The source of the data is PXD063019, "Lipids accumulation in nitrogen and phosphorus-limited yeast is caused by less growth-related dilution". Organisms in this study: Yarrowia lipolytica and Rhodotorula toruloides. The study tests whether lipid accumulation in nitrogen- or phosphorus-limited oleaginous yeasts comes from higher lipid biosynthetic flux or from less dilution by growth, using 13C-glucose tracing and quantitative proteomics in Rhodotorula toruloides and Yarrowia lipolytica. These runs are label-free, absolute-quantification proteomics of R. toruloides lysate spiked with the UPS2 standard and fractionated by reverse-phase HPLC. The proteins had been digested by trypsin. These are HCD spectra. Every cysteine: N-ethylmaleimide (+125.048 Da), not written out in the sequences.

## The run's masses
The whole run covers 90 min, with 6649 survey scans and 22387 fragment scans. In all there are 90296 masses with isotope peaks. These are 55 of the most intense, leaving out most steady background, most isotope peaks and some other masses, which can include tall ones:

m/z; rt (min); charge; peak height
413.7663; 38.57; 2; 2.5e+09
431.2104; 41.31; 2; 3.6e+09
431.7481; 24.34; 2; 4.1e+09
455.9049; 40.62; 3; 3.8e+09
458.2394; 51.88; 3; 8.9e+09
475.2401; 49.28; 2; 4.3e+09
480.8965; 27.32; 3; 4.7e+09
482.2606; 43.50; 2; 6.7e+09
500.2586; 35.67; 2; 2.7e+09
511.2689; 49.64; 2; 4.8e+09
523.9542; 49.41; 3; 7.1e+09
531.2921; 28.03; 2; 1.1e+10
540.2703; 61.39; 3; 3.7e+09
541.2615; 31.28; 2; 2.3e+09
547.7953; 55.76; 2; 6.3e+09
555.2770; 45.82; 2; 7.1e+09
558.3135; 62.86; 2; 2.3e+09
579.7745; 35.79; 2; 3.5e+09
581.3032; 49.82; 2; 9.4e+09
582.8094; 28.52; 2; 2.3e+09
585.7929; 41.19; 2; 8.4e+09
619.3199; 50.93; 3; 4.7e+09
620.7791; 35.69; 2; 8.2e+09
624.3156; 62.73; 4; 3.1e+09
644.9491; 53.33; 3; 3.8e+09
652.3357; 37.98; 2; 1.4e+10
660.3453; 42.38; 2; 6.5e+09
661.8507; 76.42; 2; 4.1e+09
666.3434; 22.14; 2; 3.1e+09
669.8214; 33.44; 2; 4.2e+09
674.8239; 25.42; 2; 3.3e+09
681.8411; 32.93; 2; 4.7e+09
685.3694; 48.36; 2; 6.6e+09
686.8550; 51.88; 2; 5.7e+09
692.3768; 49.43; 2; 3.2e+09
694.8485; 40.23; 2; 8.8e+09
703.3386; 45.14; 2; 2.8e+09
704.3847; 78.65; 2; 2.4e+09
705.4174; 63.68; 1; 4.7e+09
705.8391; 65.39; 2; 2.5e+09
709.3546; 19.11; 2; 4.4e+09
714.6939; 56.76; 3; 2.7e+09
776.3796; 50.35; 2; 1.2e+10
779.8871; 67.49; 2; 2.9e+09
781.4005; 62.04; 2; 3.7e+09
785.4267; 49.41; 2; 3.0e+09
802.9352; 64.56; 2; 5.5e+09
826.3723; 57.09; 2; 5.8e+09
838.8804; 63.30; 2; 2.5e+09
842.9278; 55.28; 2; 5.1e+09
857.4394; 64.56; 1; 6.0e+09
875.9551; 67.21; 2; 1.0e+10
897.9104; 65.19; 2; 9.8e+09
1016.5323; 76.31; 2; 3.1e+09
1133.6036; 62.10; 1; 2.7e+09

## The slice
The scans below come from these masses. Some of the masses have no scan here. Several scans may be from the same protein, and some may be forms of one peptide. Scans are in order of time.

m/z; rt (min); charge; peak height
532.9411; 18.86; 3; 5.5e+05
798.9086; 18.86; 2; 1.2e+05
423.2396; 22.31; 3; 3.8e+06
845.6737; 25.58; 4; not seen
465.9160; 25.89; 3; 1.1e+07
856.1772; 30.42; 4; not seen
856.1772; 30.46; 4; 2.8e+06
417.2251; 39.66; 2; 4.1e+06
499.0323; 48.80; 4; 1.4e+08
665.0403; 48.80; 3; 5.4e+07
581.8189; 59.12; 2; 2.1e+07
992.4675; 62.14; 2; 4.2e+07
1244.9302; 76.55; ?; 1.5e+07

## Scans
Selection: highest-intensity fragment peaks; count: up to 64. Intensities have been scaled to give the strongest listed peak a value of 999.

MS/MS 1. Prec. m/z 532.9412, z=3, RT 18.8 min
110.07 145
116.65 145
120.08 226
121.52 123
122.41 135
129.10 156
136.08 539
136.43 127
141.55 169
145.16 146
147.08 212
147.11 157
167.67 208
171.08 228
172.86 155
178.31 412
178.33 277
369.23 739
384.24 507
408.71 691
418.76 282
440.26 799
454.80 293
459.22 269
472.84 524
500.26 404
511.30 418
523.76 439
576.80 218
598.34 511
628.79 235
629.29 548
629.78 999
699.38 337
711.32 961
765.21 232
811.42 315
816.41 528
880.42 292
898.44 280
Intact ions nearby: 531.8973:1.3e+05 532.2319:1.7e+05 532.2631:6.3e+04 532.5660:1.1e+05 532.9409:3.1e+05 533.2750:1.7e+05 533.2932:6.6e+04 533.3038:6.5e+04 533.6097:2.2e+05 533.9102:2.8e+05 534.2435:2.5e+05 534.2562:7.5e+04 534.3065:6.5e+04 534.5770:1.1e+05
What each peak is: 120.08 (b2-NH3²⁺), 369.23 (y3), 384.24 (b3), 440.26 (y4), 511.30 (y5), 598.34 (y6), 699.38 (y7), 811.42 (b8), 898.44 (b9)
Possible sequences: {"RVQPGDGTSTSAAPPR": "fairly high"}
From: BRCT domain-containing protein (AAT19DRAFT_14763, A0A2T0A8R0)

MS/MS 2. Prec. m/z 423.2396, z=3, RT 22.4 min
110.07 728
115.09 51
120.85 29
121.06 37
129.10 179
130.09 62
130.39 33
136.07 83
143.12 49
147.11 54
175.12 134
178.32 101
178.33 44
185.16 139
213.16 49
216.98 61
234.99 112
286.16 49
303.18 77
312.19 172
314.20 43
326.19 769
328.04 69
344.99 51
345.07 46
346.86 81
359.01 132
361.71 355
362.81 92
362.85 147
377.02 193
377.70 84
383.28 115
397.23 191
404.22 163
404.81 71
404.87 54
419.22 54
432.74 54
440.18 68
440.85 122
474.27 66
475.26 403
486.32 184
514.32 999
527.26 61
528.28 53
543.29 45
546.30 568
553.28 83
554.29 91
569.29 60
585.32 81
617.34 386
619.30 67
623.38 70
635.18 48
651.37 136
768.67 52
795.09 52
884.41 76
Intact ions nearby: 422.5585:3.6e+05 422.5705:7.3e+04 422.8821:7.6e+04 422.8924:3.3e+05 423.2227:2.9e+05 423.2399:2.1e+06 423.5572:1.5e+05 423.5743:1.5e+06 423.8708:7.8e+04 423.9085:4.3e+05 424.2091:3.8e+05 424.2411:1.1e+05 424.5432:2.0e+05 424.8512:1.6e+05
What each peak is: 110.07 (immonium H), 175.12 (y1), 303.18 (y3), 326.19 (b5²⁺), 361.71 (b6²⁺), 377.70 (y8²⁺), 383.28 (b3), 397.23 (b7²⁺), 404.22 (y4), 432.74 (b8²⁺), 474.27 (b9-H2O²⁺), 475.26 (y5), 486.32 (a4), 514.32 (b4), 528.28 (y6-H2O), 546.30 (y6), 617.34 (y7), 623.38 (a5), 651.37 (b5)
Possible sequences: {"RLLMHAAATAGR": "high"}
From: BY PROTMAP: gi|472588572|gb|EMS26044.1| paired amphipathic helix protein Sin3a [Rhodosporidium toruloides NP11] gi|647396361|emb|CDR38474.1| RHTO0S03e09912g1_1 [Rhodosporidium toruloides] (FGENESH: predicted gene_1.462, A0A0K3CBT2)

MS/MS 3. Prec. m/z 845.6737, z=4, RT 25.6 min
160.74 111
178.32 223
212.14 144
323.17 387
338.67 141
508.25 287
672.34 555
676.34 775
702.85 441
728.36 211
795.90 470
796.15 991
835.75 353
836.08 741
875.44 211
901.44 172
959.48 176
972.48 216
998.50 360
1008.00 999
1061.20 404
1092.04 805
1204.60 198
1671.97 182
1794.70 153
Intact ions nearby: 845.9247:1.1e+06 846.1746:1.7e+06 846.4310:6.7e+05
What each peak is: 323.17 (int QPP), 508.25 (int PPQGQ), 672.34 (y19³⁺), 702.85 (y13²⁺), 728.36 (y21³⁺), 795.90 (y31⁴⁺), 796.15 (y31⁴⁺ 13C), 835.75 (y24³⁺), 836.08 (y24³⁺ 13C), 875.44 (b9), 901.44 (y8), 959.48 (y18²⁺), 972.48 (b10), 1008.00 (y19²⁺), 1092.04 (y21²⁺), 1204.60 (b24²⁺)
Possible sequences: {"AQPPQGQPAPPQPAPPAHHAPPTHASSQPAQQR": "fairly high"}
From: BY PROTMAP: gi|472588572|gb|EMS26044.1| paired amphipathic helix protein Sin3a [Rhodosporidium toruloides NP11] gi|647396361|emb|CDR38474.1| RHTO0S03e09912g1_1 [Rhodosporidium toruloides] (FGENESH: predicted gene_1.462, A0A0K3CBT2)

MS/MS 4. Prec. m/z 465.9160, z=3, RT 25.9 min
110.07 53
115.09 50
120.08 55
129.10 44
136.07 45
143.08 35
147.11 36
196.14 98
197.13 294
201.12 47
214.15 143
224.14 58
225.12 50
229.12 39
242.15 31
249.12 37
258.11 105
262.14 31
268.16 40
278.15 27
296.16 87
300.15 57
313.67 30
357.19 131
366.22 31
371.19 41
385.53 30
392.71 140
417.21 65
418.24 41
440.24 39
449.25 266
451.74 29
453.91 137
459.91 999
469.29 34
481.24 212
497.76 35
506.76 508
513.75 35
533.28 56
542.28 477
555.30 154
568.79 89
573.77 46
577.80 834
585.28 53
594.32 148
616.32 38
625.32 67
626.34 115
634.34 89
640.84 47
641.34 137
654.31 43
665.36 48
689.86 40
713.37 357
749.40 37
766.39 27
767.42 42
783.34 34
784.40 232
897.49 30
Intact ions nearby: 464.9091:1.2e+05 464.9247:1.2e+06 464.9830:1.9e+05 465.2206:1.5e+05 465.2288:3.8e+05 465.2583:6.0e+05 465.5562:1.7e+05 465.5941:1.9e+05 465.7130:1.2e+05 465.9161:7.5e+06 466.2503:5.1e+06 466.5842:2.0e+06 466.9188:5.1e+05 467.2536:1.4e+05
What each peak is: 110.07 (immonium H), 115.09 (int AA-CO), 129.10 (y1-H2O), 143.08 (int AA), 147.11 (y1), 201.12 (int DL-CO), 214.15 (a2), 224.14 (b2-H2O), 225.12 (b2-NH3), 229.12 (int DL), 242.15 (b2), 258.11 (int AAD), 262.14 (y2), 278.15 (y4²⁺), 296.16 (b3-NH3), 300.15 (int ADL), 313.67 (y5²⁺), 357.19 (y6²⁺), 366.22 (b4-H2O), 371.19 (int LAAD), 385.53 (y11³⁺), 392.71 (y7²⁺), 418.24 (y3), 440.24 (y8-H2O²⁺), 449.25 (y8²⁺), 459.91 (precursor-H2O³⁺), 481.24 (b5-H2O), 497.76 (y9-H2O²⁺), 506.76 (y9²⁺), 533.28 (y10-H2O²⁺), 542.28 (y10²⁺), 555.30 (y4), 568.79 (y11-H2O²⁺), 577.80 (y11²⁺), 594.32 (b6-H2O), 616.32 (b12-H2O²⁺), 625.32 (b12²⁺), 626.34 (y5), 634.34 (y12²⁺), 665.36 (b7-H2O), 713.37 (y6), 766.39 (y7-H2O), 784.40 (y7), 897.49 (y8)
Possible sequences: {"QLAADLASAHRDK": "high"}
From: BY PROTMAP: gi|472588572|gb|EMS26044.1| paired amphipathic helix protein Sin3a [Rhodosporidium toruloides NP11] gi|647396361|emb|CDR38474.1| RHTO0S03e09912g1_1 [Rhodosporidium toruloides] (FGENESH: predicted gene_1.462, A0A0K3CBT2)

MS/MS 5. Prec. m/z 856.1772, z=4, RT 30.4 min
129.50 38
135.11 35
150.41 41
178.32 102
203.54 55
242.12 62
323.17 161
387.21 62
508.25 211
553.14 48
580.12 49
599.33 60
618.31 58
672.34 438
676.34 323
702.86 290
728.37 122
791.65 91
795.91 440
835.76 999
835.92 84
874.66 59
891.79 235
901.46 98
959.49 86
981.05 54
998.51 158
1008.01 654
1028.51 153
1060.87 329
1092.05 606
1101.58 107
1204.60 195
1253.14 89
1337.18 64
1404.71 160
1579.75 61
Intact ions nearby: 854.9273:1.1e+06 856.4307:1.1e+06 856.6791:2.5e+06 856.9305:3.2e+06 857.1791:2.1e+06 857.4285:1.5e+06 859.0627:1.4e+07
Against scan 3, this peptide measures about 42.01 Da heavier. The peaks in common include scan 3's y13²⁺, y18²⁺, y19²⁺, y19³⁺, y21²⁺, y21³⁺, y24³⁺ and y31⁴⁺.
What each peak is: 242.12 (b2), 323.17 (int QPP), 508.25 (int PPQGQ), 599.33 (y5), 672.34 (y19³⁺), 702.86 (y13²⁺), 728.37 (y21³⁺), 795.91 (y31⁴⁺), 835.76 (y24³⁺), 891.79 (y26³⁺), 901.46 (y8), 959.49 (y18²⁺), 1008.01 (y19²⁺), 1028.51 (y30³⁺), 1060.87 (y31³⁺), 1092.05 (y21²⁺), 1204.60 (y23²⁺), 1253.14 (y24²⁺), 1337.18 (y26²⁺), 1404.71 (y13)
Possible sequences: {"(+42.01)-AQPPQGQPAPPQPAPPAHHAPPTHASSQPAQQR": "fairly high"}
From: BY PROTMAP: gi|472588572|gb|EMS26044.1| paired amphipathic helix protein Sin3a [Rhodosporidium toruloides NP11] gi|647396361|emb|CDR38474.1| RHTO0S03e09912g1_1 [Rhodosporidium toruloides] (FGENESH: predicted gene_1.462, A0A0K3CBT2)

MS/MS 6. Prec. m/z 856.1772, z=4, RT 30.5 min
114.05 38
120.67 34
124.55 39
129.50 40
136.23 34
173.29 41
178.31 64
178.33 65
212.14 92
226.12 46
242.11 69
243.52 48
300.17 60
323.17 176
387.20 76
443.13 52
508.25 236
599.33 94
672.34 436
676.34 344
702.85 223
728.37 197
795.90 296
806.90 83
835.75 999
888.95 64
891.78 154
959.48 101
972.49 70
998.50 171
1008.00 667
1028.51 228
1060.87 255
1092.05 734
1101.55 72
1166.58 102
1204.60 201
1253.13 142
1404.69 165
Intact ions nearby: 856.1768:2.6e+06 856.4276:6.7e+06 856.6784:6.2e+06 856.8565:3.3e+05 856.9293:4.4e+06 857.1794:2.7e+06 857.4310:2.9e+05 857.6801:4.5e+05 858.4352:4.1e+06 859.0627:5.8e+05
Same precursor as scan 5 and at about the same time. Recurring here: scan 5's y21³⁺, y23²⁺, y24²⁺, y24³⁺, y26³⁺, y30³⁺, y31³⁺ and y31⁴⁺.
What each peak is: 114.05 (b1), 226.12 (int QP), 242.11 (b2), 300.17 (y5²⁺), 323.17 (int QPP), 508.25 (int PPQGQ), 599.33 (y5), 672.34 (y19³⁺), 702.85 (y13²⁺), 728.37 (y21³⁺), 795.90 (y31⁴⁺), 806.90 (y15²⁺), 835.75 (y24³⁺), 891.78 (y26³⁺), 959.48 (y18²⁺), 972.49 (y9), 1008.00 (y19²⁺), 1028.51 (y30³⁺), 1060.87 (y31³⁺), 1092.05 (y21²⁺), 1204.60 (y23²⁺), 1253.13 (y24²⁺), 1404.69 (y13)
Possible sequences: {"(+42.01)-AQPPQGQPAPPQPAPPAHHAPPTHASSQPAQQR": "fairly high"}
From: BY PROTMAP: gi|472588572|gb|EMS26044.1| paired amphipathic helix protein Sin3a [Rhodosporidium toruloides NP11] gi|647396361|emb|CDR38474.1| RHTO0S03e09912g1_1 [Rhodosporidium toruloides] (FGENESH: predicted gene_1.462, A0A0K3CBT2)

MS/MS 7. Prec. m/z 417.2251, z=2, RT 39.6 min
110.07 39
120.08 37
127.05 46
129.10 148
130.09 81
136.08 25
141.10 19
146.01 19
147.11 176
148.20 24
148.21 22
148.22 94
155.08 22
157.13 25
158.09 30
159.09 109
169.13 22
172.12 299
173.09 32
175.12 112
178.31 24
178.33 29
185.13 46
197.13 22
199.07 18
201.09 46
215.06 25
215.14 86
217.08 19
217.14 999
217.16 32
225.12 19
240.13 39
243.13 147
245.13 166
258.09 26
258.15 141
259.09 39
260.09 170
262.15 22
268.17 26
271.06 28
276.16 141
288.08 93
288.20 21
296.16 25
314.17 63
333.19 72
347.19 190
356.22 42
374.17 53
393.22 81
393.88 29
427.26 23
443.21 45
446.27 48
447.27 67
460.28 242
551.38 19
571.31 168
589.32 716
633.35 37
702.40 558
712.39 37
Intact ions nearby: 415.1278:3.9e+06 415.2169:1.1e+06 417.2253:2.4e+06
What each peak is: 129.10 (y1-H2O), 130.09 (y1-NH3), 147.11 (y1), 157.13 (int LA-CO), 173.09 (int AE-CO), 185.13 (int LA), 201.09 (int AE), 215.14 (int LE-CO), 217.14 (a2), 225.12 (int LE-H2O), 243.13 (int LE), 245.13 (b2), 258.15 (y2-H2O), 276.16 (y2), 296.16 (int ELA-H2O), 314.17 (int ELA), 347.19 (y3), 356.22 (int LEL), 374.17 (b3), 427.26 (int LELA), 443.21 (int ELAE), 460.28 (y4), 571.31 (y5-H2O), 589.32 (y5), 702.40 (y6)
Possible sequences: {"MLELAEK": "high"}
From: BY PROTMAP: gi|472588572|gb|EMS26044.1| paired amphipathic helix protein Sin3a [Rhodosporidium toruloides NP11] gi|647396361|emb|CDR38474.1| RHTO0S03e09912g1_1 [Rhodosporidium toruloides] (FGENESH: predicted gene_1.462, A0A0K3CBT2)

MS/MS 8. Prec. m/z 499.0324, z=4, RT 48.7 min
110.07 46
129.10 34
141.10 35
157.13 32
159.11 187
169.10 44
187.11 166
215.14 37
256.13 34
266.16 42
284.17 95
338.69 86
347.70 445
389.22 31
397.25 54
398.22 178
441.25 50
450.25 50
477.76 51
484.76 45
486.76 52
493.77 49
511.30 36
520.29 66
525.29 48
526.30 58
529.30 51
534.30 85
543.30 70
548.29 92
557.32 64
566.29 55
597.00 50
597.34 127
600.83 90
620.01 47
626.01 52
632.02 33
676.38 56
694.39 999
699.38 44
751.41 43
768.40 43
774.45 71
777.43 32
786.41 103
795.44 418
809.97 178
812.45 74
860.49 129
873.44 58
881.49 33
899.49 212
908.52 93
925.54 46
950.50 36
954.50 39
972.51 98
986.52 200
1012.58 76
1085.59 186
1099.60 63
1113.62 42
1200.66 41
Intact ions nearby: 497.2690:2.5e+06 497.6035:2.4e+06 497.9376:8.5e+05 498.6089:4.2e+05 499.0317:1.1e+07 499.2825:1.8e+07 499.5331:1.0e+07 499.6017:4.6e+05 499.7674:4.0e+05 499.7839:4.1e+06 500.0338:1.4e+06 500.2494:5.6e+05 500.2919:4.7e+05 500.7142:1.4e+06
What each peak is: 110.07 (immonium H), 129.10 (y1-H2O), 159.11 (a2), 169.10 (b2-H2O), 187.11 (b2), 215.14 (int IT), 256.13 (b3-H2O), 266.16 (y2-H2O), 284.17 (y2), 338.69 (y6-H2O²⁺), 347.70 (y6²⁺), 389.22 (y7-H2O²⁺), 397.25 (y3), 398.22 (y7²⁺), 477.76 (b10-H2O²⁺), 486.76 (b10²⁺), 526.30 (y4), 534.30 (b11-H2O²⁺), 543.30 (b11²⁺), 597.34 (y5), 632.02 (y18³⁺), 676.38 (y6-H2O), 694.39 (y6), 768.40 (b8-H2O), 774.45 (y14²⁺), 777.43 (y7-H2O), 786.41 (b8), 795.44 (y7), 809.97 (y15²⁺), 860.49 (y16²⁺), 908.52 (y8), 954.50 (b10-H2O), 972.51 (b10), 1085.59 (b11)
Possible sequences: {"VSSTASRPVSLITPAELHK": "high"}
From: BY PROTMAP: gi|647397094|emb|CDR39862.1| RHTO0S04e11056g1_1 [Rhodosporidium toruloides] (FGENESH: predicted gene_8.448, A0A0K3CJA5)

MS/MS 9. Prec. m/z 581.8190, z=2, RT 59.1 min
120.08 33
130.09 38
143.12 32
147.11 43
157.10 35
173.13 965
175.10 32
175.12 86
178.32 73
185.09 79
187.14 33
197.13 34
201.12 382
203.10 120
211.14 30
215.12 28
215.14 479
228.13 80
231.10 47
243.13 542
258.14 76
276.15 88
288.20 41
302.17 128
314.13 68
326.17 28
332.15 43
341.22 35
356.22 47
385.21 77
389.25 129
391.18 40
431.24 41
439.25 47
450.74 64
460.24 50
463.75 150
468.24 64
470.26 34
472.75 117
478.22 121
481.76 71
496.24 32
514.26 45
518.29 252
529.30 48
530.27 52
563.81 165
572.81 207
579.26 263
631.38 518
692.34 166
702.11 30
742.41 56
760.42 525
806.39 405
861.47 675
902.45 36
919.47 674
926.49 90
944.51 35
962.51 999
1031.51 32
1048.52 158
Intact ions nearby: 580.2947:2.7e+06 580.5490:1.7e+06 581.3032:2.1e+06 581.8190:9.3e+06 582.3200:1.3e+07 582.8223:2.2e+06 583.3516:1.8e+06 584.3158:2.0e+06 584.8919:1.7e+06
What each peak is: 173.13 (a2), 175.12 (y1), 185.09 (int TT-H2O), 187.14 (int LT-CO), 197.13 (int LT-H2O), 201.12 (b2), 203.10 (int TT), 215.14 (int LT), 231.10 (int TE), 288.20 (y2), 302.17 (b3), 314.13 (int TTE-H2O), 332.15 (int TTE), 385.21 (b4-H2O), 389.25 (y3), 431.24 (y7²⁺), 472.75 (y8-H2O²⁺), 481.76 (y8²⁺), 514.26 (b5-H2O), 518.29 (y4), 529.30 (y9-H2O²⁺), 572.81 (precursor-H2O²⁺), 631.38 (y5), 742.41 (y6-H2O), 760.42 (y6), 861.47 (y7), 944.51 (y8-H2O), 962.51 (y8)
Possible sequences: {"SLTTEIETLR": "high"}
From: BY PROTMAP: gi|472588572|gb|EMS26044.1| paired amphipathic helix protein Sin3a [Rhodosporidium toruloides NP11] gi|647396361|emb|CDR38474.1| RHTO0S03e09912g1_1 [Rhodosporidium toruloides] (FGENESH: predicted gene_1.462, A0A0K3CBT2)
Likely also present: LEINLTSDEK (2+), giving 147.11 (y1), 243.13 (b2), 276.15 (y2), 391.18 (y3), 470.26 (b4), 478.22 (y4), 579.26 (y5), 692.34 (y6), 806.39 (y7), 919.47 (y8), 1048.52 (y9)

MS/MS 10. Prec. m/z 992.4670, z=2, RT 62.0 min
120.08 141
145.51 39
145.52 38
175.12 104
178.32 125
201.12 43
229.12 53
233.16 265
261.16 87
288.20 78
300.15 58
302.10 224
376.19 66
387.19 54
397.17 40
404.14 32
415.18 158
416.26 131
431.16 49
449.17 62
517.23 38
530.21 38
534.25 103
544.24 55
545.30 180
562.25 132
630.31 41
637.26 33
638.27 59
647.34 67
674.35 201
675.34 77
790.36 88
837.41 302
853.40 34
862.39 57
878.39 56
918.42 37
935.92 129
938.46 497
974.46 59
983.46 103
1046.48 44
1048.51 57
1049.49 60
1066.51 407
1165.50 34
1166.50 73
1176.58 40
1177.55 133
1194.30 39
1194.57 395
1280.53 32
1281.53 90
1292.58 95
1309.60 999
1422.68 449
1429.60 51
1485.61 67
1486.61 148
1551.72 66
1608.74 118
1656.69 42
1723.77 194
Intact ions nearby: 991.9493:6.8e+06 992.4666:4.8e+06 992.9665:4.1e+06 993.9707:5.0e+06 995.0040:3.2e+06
What each peak is: 120.08 (immonium F), 175.12 (y1), 201.12 (int ID-CO), 229.12 (int ID), 233.16 (a2), 261.16 (b2), 288.20 (y2), 300.15 (int GEI), 302.10 (int DGE), 376.19 (b3), 415.18 (int DGEI), 416.26 (y3), 449.17 (int FDGE), 534.25 (a5), 544.24 (b5-H2O), 545.30 (y4), 562.25 (b5), 647.34 (a6), 674.35 (y5), 675.34 (b6), 790.36 (b7), 837.41 (y6), 862.39 (y14²⁺), 918.42 (b8), 935.92 (y15²⁺), 938.46 (y7), 983.46 (precursor-H2O²⁺), 1046.48 (b9), 1048.51 (y8-H2O), 1049.49 (y8-NH3), 1066.51 (y8), 1177.55 (y9-NH3), 1194.57 (y9), 1292.58 (b11-H2O), 1309.60 (y10), 1422.68 (y11), 1551.72 (y12), 1608.74 (y13), 1723.77 (y14)
Possible sequences: {"LFDGEIDQQTYEEQLR": "high"}
From: BY PROTMAP: gi|472588572|gb|EMS26044.1| paired amphipathic helix protein Sin3a [Rhodosporidium toruloides NP11] gi|647396361|emb|CDR38474.1| RHTO0S03e09912g1_1 [Rhodosporidium toruloides] (FGENESH: predicted gene_1.462, A0A0K3CBT2)

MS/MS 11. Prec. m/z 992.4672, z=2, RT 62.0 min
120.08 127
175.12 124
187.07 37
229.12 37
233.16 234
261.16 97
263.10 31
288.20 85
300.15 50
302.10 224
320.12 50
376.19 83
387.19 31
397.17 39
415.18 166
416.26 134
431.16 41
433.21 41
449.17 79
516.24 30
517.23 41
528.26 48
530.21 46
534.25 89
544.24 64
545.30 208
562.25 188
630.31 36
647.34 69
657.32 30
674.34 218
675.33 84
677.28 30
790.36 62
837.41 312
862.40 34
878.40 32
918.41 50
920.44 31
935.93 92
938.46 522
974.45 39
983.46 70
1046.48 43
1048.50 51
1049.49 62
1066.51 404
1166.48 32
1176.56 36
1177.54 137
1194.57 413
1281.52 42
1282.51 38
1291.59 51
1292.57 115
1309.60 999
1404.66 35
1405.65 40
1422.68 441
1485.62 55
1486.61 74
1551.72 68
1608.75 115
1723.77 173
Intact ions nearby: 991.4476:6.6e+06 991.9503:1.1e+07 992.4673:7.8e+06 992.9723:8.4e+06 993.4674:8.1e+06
The same precursor as scan 10 and at about the same time. Recurring here: that scan's y8, y9, y10, y11, y12, y13, y14 and y15²⁺.
What each peak is: 120.08 (immonium F), 175.12 (y1), 187.07 (int GE), 229.12 (int ID), 233.16 (a2), 261.16 (b2), 263.10 (int FD), 288.20 (y2), 300.15 (int GEI), 302.10 (int DGE), 320.12 (int FDG), 376.19 (b3), 415.18 (int DGEI), 416.26 (y3), 433.21 (b4), 449.17 (int FDGE), 534.25 (a5), 544.24 (b5-H2O), 545.30 (y4), 562.25 (b5), 647.34 (a6), 657.32 (b6-H2O), 674.34 (y5), 675.33 (b6), 790.36 (b7), 837.41 (y6), 918.41 (b8), 920.44 (y7-H2O), 935.93 (y15²⁺), 938.46 (y7), 983.46 (precursor-H2O²⁺), 1046.48 (b9), 1048.50 (y8-H2O), 1049.49 (y8-NH3), 1066.51 (y8), 1176.56 (y9-H2O), 1177.54 (y9-NH3), 1194.57 (y9), 1291.59 (y10-H2O), 1292.57 (b11-H2O), 1309.60 (y10), 1404.66 (y11-H2O), 1405.65 (y11-NH3), 1422.68 (y11), 1551.72 (y12), 1608.75 (y13), 1723.77 (y14)
Possible sequences: {"LFDGEIDQQTYEEQLR": "high"}
From: BY PROTMAP: gi|472588572|gb|EMS26044.1| paired amphipathic helix protein Sin3a [Rhodosporidium toruloides NP11] gi|647396361|emb|CDR38474.1| RHTO0S03e09912g1_1 [Rhodosporidium toruloides] (FGENESH: predicted gene_1.462, A0A0K3CBT2)

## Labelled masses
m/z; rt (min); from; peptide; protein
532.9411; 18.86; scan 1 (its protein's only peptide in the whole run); RVQPGDGTSTSAAPPR; BRCT domain-containing protein (A0A2T0A8R0) (rests on one peptide)
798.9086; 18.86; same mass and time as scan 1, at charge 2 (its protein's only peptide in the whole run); RVQPGDGTSTSAAPPR; BRCT domain-containing protein (A0A2T0A8R0) (rests on one peptide)
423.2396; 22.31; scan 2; RLLMHAAATAGR; BY PROTMAP: gi|472588572|gb|EMS26044.1| paired amphipathic helix protein Sin3a [Rhodosporidium toruloides NP11] gi|647396361|emb|CDR38474.1| RHTO0S03e09912g1_1 [Rhodosporidium toruloides] (A0A0K3CBT2)
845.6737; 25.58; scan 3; AQPPQGQPAPPQPAPPAHHAPPTHASSQPAQQR; BY PROTMAP: gi|472588572|gb|EMS26044.1| paired amphipathic helix protein Sin3a [Rhodosporidium toruloides NP11] gi|647396361|emb|CDR38474.1| RHTO0S03e09912g1_1 [Rhodosporidium toruloides] (A0A0K3CBT2)
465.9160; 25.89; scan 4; QLAADLASAHRDK; BY PROTMAP: gi|472588572|gb|EMS26044.1| paired amphipathic helix protein Sin3a [Rhodosporidium toruloides NP11] gi|647396361|emb|CDR38474.1| RHTO0S03e09912g1_1 [Rhodosporidium toruloides] (A0A0K3CBT2)
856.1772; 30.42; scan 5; (+42.01)-AQPPQGQPAPPQPAPPAHHAPPTHASSQPAQQR; BY PROTMAP: gi|472588572|gb|EMS26044.1| paired amphipathic helix protein Sin3a [Rhodosporidium toruloides NP11] gi|647396361|emb|CDR38474.1| RHTO0S03e09912g1_1 [Rhodosporidium toruloides] (A0A0K3CBT2)
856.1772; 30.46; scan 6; (+42.01)-AQPPQGQPAPPQPAPPAHHAPPTHASSQPAQQR; BY PROTMAP: gi|472588572|gb|EMS26044.1| paired amphipathic helix protein Sin3a [Rhodosporidium toruloides NP11] gi|647396361|emb|CDR38474.1| RHTO0S03e09912g1_1 [Rhodosporidium toruloides] (A0A0K3CBT2)
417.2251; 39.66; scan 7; MLELAEK; BY PROTMAP: gi|472588572|gb|EMS26044.1| paired amphipathic helix protein Sin3a [Rhodosporidium toruloides NP11] gi|647396361|emb|CDR38474.1| RHTO0S03e09912g1_1 [Rhodosporidium toruloides] (A0A0K3CBT2)
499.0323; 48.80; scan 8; VSSTASRPVSLITPAELHK; BY PROTMAP: gi|647397094|emb|CDR39862.1| RHTO0S04e11056g1_1 [Rhodosporidium toruloides] (A0A0K3CJA5)
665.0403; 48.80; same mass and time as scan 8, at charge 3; VSSTASRPVSLITPAELHK; BY PROTMAP: gi|647397094|emb|CDR39862.1| RHTO0S04e11056g1_1 [Rhodosporidium toruloides] (A0A0K3CJA5)
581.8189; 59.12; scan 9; SLTTEIETLR; BY PROTMAP: gi|472588572|gb|EMS26044.1| paired amphipathic helix protein Sin3a [Rhodosporidium toruloides NP11] gi|647396361|emb|CDR38474.1| RHTO0S03e09912g1_1 [Rhodosporidium toruloides] (A0A0K3CBT2)
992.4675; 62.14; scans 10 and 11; LFDGEIDQQTYEEQLR; BY PROTMAP: gi|472588572|gb|EMS26044.1| paired amphipathic helix protein Sin3a [Rhodosporidium toruloides NP11] gi|647396361|emb|CDR38474.1| RHTO0S03e09912g1_1 [Rhodosporidium toruloides] (A0A0K3CBT2)
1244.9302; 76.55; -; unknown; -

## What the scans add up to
- Scans 2, 3, 4, 5, 6, 7, 9, 10 and 11: 6 peptides of BY PROTMAP: gi|472588572|gb|EMS26044.1| paired amphipathic helix protein Sin3a [Rhodosporidium toruloides NP11] gi|647396361|emb|CDR38474.1| RHTO0S03e09912g1_1 [Rhodosporidium toruloides] (FGENESH: predicted gene_1.462, A0A0K3CBT2). These scans cover residues 2-34, 883-892, 1060-1071, 1157-1169 and 1201-1223 of its 1487 residues.